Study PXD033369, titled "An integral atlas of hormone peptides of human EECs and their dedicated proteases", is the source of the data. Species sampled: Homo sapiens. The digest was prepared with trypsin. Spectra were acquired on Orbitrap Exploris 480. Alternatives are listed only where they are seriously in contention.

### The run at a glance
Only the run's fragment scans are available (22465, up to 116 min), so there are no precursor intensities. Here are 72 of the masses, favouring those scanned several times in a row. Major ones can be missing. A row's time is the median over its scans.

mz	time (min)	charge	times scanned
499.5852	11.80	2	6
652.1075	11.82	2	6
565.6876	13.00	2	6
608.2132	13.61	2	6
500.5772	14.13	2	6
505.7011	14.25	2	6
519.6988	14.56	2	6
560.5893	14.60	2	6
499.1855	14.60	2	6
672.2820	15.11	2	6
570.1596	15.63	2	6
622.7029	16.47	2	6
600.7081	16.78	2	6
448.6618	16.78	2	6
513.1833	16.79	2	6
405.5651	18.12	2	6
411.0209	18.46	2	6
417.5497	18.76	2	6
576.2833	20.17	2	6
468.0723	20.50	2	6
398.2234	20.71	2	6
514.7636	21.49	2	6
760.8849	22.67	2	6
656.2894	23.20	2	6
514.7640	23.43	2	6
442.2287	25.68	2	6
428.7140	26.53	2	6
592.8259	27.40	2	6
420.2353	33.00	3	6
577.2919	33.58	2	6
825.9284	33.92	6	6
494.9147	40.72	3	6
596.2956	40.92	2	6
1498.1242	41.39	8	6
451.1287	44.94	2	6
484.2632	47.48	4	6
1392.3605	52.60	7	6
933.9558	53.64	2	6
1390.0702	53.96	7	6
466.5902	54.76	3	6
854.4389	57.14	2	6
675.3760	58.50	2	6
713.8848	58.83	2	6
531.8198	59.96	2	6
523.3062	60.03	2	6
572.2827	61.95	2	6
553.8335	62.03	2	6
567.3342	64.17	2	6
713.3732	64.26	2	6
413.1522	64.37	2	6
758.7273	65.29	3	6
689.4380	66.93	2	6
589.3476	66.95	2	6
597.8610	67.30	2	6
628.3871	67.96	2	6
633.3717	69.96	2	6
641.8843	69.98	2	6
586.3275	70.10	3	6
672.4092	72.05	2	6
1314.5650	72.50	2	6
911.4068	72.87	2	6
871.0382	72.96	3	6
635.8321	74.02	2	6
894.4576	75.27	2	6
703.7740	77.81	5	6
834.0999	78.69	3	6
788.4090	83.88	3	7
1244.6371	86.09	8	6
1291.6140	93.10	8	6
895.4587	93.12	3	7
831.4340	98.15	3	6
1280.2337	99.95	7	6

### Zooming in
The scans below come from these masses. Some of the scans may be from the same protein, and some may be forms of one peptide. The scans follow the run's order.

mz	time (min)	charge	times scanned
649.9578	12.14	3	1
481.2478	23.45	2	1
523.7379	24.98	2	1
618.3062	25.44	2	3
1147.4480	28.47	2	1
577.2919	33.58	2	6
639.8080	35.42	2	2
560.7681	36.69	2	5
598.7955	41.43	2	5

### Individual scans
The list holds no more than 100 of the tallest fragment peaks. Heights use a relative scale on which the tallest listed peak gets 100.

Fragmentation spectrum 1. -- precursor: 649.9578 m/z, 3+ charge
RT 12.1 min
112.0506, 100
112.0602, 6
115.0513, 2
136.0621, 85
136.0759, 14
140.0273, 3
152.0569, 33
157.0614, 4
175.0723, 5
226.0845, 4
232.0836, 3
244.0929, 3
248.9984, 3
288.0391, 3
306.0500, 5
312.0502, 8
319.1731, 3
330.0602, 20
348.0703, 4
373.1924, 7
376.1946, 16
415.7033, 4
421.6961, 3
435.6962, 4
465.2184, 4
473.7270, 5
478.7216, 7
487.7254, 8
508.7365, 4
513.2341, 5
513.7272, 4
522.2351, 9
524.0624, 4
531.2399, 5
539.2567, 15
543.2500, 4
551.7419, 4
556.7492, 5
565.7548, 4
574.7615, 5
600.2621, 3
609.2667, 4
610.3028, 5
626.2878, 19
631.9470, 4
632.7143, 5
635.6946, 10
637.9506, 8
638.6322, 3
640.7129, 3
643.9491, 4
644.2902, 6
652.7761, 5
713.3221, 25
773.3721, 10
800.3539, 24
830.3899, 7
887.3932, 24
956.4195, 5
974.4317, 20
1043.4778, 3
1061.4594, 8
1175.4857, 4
First choice: PRNQGGYGGSSSSSSYGSGR
Chance of being right: 99%
Protein: Heterogeneous nuclear ribonucleoprotein A1 (HNRNPA1, P09651) (or a close relative)
Fragment matches: y_3 (319.1731), y_4 (376.1946), y_5 (539.2567), y_6 (626.2878), y_7 (713.3221), y_8 (800.3539), y_9 (887.3932), y_13 (1175.4857), b_6 (610.3028), b_7 (773.3721), b_8 (830.3899), b_8^2 (415.7033), b_10 (974.4317), b_10^2 (487.7254), b_11 (1061.4594), b_11^2 (531.2399), b_12^2 (574.7615), y_5-NH3 (522.2351), y_6-NH3 (609.2667), b_9-NH3^2 (435.6962), b_10-H2O (956.4195), b_10-H2O^2 (478.7216), b_11-H2O (1043.4778), b_12-H2O^2 (565.7548), b_14-H2O^2 (652.7761), precursor-H2O^3 (643.9491), precursor-NH3^3 (644.2902), internal GG (115.0513), internal SS-H2O (157.0614), internal SS (175.0723), Y immonium (136.0759)

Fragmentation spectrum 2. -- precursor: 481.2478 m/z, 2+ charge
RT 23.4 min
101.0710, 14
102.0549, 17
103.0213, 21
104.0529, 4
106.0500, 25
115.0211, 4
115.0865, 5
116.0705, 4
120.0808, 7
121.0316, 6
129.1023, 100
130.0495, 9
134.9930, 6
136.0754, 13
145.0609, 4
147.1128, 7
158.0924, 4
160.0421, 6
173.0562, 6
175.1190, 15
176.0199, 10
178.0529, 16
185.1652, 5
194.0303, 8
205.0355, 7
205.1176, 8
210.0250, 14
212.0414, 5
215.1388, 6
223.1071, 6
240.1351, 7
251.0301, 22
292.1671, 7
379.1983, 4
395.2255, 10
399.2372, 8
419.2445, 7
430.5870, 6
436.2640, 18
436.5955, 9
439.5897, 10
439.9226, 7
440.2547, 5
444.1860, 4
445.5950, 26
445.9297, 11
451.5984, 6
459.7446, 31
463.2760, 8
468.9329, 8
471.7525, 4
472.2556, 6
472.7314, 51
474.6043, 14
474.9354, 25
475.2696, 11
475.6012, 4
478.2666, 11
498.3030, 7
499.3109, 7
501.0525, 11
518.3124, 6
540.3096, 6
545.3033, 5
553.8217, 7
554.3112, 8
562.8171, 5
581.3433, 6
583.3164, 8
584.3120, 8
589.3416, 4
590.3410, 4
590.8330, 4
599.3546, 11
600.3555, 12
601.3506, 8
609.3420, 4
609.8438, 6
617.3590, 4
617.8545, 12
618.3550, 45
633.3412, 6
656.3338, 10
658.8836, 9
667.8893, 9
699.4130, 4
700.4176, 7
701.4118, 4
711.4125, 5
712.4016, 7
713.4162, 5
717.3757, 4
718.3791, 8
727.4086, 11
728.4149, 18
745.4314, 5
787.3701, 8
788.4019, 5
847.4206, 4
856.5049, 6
First choice: not identified

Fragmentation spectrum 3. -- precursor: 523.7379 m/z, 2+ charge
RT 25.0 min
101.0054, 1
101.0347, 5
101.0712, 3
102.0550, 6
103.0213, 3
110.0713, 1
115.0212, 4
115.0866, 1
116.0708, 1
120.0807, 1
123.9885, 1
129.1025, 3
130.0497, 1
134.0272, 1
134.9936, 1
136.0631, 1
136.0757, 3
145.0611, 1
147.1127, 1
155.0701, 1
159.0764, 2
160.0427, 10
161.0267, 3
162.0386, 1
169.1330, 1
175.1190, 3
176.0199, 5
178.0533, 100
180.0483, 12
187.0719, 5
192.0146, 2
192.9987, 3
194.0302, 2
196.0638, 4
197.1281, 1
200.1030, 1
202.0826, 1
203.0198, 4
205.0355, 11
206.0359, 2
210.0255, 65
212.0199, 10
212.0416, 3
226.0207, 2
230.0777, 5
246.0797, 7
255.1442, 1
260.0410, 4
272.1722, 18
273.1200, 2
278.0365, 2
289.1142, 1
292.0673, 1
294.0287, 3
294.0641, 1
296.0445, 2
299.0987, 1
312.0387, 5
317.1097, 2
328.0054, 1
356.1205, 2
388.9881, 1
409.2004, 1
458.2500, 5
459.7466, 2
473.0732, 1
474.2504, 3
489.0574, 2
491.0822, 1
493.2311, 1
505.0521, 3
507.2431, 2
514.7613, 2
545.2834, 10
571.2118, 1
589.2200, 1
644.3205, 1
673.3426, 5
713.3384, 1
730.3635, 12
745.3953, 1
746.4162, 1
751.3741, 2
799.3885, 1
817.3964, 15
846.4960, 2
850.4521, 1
First choice: [Carbamyl]-GESGQSWPR
Chance of being right: 85%
Lower-ranked matches: something else - 15%
Protein: Prostaglandin E synthase 3 (PTGES3, Q15185)
Fragment matches: y_1 (175.1190), y_2 (272.1722), y_3 (458.2500), y_4 (545.2834), y_5 (673.3426), y_6 (730.3635), y_7 (817.3964), y_7^2 (409.2004), b_1 (101.0347), b_2 (230.0777), b_3 (317.1097), b_6 (589.2200), y_2-NH3 (255.1442), y_6-NH3 (713.3384), y_7-H2O (799.3885), b_3-H2O (299.0987), b_4-H2O (356.1205), b_6-H2O (571.2118), a_2 (202.0826), a_3 (289.1142), internal SGQ (273.1200), Q immonium (101.0712), E immonium (102.0550)

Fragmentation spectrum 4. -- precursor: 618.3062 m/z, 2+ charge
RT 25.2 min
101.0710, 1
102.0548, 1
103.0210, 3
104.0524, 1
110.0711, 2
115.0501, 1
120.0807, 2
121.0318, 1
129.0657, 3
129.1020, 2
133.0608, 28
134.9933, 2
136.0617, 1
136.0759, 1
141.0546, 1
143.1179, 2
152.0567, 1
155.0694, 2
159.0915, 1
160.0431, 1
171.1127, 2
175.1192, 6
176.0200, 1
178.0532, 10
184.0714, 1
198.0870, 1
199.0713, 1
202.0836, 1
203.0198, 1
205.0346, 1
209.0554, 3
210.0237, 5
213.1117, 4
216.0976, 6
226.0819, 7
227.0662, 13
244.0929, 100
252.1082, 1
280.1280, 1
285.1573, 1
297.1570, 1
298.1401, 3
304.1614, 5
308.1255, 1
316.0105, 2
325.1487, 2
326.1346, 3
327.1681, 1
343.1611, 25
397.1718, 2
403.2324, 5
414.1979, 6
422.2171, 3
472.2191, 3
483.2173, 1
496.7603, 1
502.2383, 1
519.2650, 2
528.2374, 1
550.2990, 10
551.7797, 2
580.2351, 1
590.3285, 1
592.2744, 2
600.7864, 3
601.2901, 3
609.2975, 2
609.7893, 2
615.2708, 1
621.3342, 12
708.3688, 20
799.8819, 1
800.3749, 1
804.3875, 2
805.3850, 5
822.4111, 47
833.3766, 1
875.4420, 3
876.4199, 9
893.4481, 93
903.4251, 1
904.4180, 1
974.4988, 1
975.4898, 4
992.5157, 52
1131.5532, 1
First choice: DQVANSAFVER
Chance of being right: 99%
Protein: Heat shock protein HSP 90-alpha (HSP90AA1, P07900)
Fragment matches: y_1 (175.1192), y_2 (304.1614), y_3 (403.2324), y_4 (550.2990), y_5 (621.3342), y_6 (708.3688), y_7 (822.4111), y_8 (893.4481), y_9 (992.5157), y_9^2 (496.7603), b_2 (244.0929), b_3 (343.1611), b_4 (414.1979), b_5 (528.2374), b_6 (615.2708), b_8 (833.3766), y_7-NH3 (805.3850), y_8-H2O (875.4420), y_8-NH3 (876.4199), y_9-H2O (974.4988), y_9-NH3 (975.4898), y_10-H2O^2 (551.7797), b_2-H2O (226.0819), b_2-NH3 (227.0662), b_3-H2O (325.1487), b_3-NH3 (326.1346), b_4-NH3 (397.1718), a_2 (216.0976), precursor-H2O^2 (609.2975), precursor-NH3^2 (609.7893), internal VA-CO (143.1179), internal VA (171.1127), internal NS-H2O (184.0714), internal NS (202.0836), internal VAN (285.1573), Q immonium (101.0710), E immonium (102.0548), F immonium (120.0807)

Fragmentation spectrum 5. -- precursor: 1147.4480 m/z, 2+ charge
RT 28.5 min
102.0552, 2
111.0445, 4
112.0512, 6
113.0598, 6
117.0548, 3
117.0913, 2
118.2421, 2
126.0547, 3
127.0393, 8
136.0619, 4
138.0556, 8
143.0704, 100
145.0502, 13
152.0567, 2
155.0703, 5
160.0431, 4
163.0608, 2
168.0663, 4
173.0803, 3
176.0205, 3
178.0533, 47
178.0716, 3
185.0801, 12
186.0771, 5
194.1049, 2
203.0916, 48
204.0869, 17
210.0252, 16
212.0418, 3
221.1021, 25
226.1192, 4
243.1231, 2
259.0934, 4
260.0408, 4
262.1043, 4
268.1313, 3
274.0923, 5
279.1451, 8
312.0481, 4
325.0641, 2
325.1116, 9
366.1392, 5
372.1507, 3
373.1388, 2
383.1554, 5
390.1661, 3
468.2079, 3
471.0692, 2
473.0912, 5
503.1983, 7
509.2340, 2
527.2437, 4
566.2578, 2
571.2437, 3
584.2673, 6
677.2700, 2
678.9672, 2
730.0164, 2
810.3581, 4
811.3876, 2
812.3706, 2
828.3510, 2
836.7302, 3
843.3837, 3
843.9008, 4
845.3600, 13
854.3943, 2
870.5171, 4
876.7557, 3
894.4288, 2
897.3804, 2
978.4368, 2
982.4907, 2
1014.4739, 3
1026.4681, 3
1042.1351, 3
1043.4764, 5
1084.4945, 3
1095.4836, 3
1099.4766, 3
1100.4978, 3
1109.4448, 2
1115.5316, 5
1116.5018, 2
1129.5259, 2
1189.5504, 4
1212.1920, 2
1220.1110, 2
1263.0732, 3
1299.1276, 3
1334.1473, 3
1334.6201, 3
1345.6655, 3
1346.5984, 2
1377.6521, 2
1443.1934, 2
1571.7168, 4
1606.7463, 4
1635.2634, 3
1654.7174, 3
First choice: unknown

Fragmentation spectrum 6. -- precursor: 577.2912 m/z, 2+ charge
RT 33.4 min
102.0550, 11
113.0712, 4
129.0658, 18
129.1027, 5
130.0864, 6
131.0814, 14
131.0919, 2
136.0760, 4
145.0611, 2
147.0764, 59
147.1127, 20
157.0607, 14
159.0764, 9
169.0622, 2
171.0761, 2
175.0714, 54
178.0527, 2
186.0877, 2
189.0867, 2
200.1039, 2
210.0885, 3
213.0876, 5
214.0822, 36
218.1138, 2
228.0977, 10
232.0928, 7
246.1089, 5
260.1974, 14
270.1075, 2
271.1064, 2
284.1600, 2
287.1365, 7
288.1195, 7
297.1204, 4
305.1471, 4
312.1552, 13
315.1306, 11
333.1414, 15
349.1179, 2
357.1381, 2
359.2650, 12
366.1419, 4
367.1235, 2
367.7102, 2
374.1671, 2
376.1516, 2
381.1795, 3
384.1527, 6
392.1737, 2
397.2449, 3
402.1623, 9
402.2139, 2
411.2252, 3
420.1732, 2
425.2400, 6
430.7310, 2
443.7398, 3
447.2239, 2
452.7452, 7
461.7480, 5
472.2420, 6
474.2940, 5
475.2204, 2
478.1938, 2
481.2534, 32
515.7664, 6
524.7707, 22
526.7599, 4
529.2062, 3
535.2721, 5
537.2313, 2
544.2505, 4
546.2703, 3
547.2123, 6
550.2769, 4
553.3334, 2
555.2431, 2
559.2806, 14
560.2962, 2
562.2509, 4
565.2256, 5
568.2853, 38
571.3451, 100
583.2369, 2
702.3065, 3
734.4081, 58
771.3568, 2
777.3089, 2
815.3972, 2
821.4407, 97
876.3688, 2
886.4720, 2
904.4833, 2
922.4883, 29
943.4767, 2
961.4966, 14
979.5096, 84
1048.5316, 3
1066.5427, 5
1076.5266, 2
First choice: SSGTSYPDVLK
Chance of being right: 99%
Protein: Serine protease 1 (PRSS1, P00760, Bos taurus), a common contaminant
Fragment matches: y_1 (147.1127), y_2 (260.1974), y_3 (359.2650), y_4 (474.2940), y_5 (571.3451), y_6 (734.4081), y_6^2 (367.7102), y_7 (821.4407), y_7^2 (411.2252), y_8 (922.4883), y_8^2 (461.7480), y_9 (979.5096), y_10 (1066.5427), b_2 (175.0714), b_3 (232.0928), b_4 (333.1414), b_5 (420.1732), b_6 (583.2369), y_1-H2O (129.1027), y_1-NH3 (130.0864), y_5-H2O (553.3334), y_8-H2O (904.4833), y_8-H2O^2 (452.7452), y_9-H2O (961.4966), y_9-H2O^2 (481.2534), y_10-H2O (1048.5316), y_10-H2O^2 (524.7707), b_2-H2O (157.0607), b_3-H2O (214.0822), b_4-H2O (315.1306), b_5-H2O (402.1623), b_6-H2O (565.2256), b_8-H2O (777.3089), b_9-H2O (876.3688), a_2 (147.0764), a_4 (305.1471), a_6 (555.2431), precursor-H2O^2 (568.2853), internal GT-CO (131.0814), internal SG (145.0611), internal GT (159.0764), internal TS-H2O (171.0761), internal TS (189.0867), internal PD (213.0876), internal SGT-H2O (228.0977), internal SGT (246.1089), internal PDV (312.1552), internal YPD (376.1516), internal PDVL (425.2400), internal YPDV (475.2204), Y immonium (136.0760)

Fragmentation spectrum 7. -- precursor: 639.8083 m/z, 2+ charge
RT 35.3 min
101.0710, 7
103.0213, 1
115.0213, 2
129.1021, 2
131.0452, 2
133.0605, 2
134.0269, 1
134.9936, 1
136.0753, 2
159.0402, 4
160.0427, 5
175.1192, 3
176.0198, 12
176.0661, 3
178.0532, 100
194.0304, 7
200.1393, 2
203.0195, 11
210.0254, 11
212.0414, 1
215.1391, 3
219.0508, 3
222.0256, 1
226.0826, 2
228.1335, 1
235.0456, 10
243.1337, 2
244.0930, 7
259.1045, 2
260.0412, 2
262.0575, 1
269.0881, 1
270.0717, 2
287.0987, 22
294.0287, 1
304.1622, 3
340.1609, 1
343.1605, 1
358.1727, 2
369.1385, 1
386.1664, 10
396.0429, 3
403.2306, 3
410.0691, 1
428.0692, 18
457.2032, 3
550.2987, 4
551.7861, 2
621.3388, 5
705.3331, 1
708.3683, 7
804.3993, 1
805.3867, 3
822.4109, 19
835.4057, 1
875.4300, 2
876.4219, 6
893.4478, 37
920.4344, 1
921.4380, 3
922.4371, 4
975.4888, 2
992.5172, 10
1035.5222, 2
Against scan 4, this peptide measures about 43.00 Da heavier. The peaks in common include that scan's y_2, y_3, y_4, y_5, y_6, y_7, y_8 and y_9. Shifted by that mass: that scan's b_2 to 287.0987, b_3 to 386.1664, b_4 to 457.2032.
First choice: [Carbamyl]-DQVANSAFVER
Chance of being right: 85%
Lower-ranked matches: something else - 15%
Protein: Heat shock protein HSP 90-alpha (HSP90AA1, P07900)
Fragment matches: y_1 (175.1192), y_2 (304.1622), y_3 (403.2306), y_4 (550.2987), y_5 (621.3388), y_6 (708.3683), y_7 (822.4109), y_8 (893.4478), y_9 (992.5172), b_1 (159.0402), b_2 (287.0987), b_3 (386.1664), b_4 (457.2032), y_7-H2O (804.3993), y_7-NH3 (805.3867), y_8-H2O (875.4300), y_8-NH3 (876.4219), y_9-NH3 (975.4888), y_10-H2O^2 (551.7861), b_2-H2O (269.0881), b_2-NH3 (270.0717), b_3-NH3 (369.1385), a_1 (131.0452), a_2 (259.1045), a_3 (358.1727), Q immonium (101.0710)

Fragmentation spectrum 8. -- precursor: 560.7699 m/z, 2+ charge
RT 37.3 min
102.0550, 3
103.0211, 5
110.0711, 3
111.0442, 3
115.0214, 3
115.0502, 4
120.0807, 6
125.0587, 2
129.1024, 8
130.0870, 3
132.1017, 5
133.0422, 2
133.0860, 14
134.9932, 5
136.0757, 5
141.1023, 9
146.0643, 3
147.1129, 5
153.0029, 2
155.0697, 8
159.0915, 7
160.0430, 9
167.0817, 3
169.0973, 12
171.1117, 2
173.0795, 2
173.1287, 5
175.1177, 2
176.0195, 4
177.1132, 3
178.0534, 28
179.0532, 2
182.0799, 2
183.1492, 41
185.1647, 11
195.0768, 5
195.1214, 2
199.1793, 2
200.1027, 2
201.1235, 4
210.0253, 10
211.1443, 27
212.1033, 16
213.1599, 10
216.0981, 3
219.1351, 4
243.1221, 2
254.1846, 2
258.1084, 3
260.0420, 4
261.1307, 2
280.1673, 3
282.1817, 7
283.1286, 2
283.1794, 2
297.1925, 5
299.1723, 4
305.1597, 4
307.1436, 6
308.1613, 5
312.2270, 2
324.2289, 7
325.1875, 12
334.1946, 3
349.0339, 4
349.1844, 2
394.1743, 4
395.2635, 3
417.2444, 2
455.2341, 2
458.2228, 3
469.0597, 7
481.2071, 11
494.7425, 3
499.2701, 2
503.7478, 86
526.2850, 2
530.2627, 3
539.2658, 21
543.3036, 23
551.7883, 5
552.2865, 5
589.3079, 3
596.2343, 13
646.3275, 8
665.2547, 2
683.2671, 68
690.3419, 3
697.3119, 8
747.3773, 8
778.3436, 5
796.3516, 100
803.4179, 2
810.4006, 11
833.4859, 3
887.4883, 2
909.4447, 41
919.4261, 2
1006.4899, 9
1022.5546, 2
First choice: [Carbamyl]-APILSDSSC[Carbamidomethyl]K
Chance of being right: 80%
Lower-ranked matches: something else - 20%
Protein: Serine protease 1 (PRSS1, P00760, Bos taurus), a common contaminant, if the peptide is right
Fragment matches: y_1 (147.1129), y_2 (307.1436), y_3 (394.1743), y_4 (481.2071), y_5 (596.2343), y_6 (683.2671), y_7 (796.3516), y_9 (1006.4899), y_9^2 (503.7478), b_1 (115.0502), b_2 (212.1033), b_3 (325.1875), y_1-H2O (129.1024), y_1-NH3 (130.0870), y_6-H2O (665.2547), y_7-H2O (778.3436), y_9-H2O^2 (494.7425), a_3 (297.1925), internal LS-CO (173.1287), internal PI-CO (183.1492), internal LS (201.1235), internal PI (211.1443), internal PIL (324.2289), internal PILSD (526.2850), C(cam) immonium (133.0422)

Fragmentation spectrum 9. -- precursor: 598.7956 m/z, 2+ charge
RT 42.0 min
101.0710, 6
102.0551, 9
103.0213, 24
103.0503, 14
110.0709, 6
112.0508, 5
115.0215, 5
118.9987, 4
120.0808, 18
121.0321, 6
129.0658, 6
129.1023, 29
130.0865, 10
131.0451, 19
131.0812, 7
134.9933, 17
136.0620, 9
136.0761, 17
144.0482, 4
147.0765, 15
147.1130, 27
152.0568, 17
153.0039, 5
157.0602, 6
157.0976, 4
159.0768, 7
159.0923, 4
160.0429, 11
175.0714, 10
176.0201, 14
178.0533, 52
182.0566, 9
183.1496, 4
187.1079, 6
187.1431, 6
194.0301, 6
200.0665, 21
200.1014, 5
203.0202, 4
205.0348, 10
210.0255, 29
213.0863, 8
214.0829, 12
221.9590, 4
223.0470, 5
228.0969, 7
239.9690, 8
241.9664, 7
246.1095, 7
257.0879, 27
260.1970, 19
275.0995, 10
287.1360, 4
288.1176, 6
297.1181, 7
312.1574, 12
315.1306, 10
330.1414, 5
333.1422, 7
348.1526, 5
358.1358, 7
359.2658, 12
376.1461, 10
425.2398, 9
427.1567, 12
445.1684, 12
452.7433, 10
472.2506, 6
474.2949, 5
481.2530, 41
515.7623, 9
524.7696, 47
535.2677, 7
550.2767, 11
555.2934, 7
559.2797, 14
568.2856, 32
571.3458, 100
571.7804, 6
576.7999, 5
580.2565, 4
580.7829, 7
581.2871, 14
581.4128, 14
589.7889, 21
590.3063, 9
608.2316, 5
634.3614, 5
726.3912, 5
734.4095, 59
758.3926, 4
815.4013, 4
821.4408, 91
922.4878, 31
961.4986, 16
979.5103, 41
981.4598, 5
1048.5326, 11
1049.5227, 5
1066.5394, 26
Relative to scan 6, this peptide measures about 43.01 Da heavier. Recurring here: that scan's y_3, y_4, y_5, y_6, y_7, y_8, y_9 and y_10. Moved by the same mass: scan 6's b_3 to 275.0995, b_4 to 376.1461.
First choice: [Carbamyl]-SSGTSYPDVLK
Chance of being right: 85%
Lower-ranked matches: something else - 15%
Protein: Serine protease 1 (PRSS1, P00760, Bos taurus), a common contaminant
Fragment matches: y_1 (147.1130), y_2 (260.1970), y_3 (359.2658), y_4 (474.2949), y_5 (571.3458), y_6 (734.4095), y_7 (821.4408), y_8 (922.4878), y_9 (979.5103), y_10 (1066.5394), b_1 (131.0451), b_3 (275.0995), b_4 (376.1461), y_1-H2O (129.1023), y_1-NH3 (130.0865), y_8-H2O^2 (452.7433), y_9-H2O (961.4986), y_9-H2O^2 (481.2530), y_10-H2O (1048.5326), y_10-NH3 (1049.5227), y_10-H2O^2 (524.7696), b_2-H2O (200.0665), b_3-H2O (257.0879), b_4-H2O (358.1358), b_5-H2O (445.1684), b_6-H2O (608.2316), a_1 (103.0503), a_4 (348.1526), precursor-H2O^2 (589.7889), internal GT-CO (131.0812), internal GT (159.0768), internal PD (213.0863), internal SGT-H2O (228.0969), internal SGT (246.1095), internal PDV (312.1574), internal SGTS (333.1422), internal PDVL (425.2398), Y immonium (136.0761)

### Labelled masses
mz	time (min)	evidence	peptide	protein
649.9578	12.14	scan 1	PRNQGGYGGSSSSSSYGSGR	HNRNPA1 (or a close relative)
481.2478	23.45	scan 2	not assigned	-
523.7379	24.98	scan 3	[Carbamyl]-GESGQSWPR	PTGES3
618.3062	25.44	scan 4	DQVANSAFVER	HSP90AA1
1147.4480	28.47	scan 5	not assigned	-
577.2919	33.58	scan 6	SSGTSYPDVLK	PRSS1 of Bos taurus, a contaminant
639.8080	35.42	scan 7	[Carbamyl]-DQVANSAFVER	HSP90AA1
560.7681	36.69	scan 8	[Carbamyl]-APILSDSSC[Carbamidomethyl]K (uncertain)	PRSS1 of Bos taurus, a contaminant, if the peptide is right
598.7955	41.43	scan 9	[Carbamyl]-SSGTSYPDVLK	PRSS1 of Bos taurus, a contaminant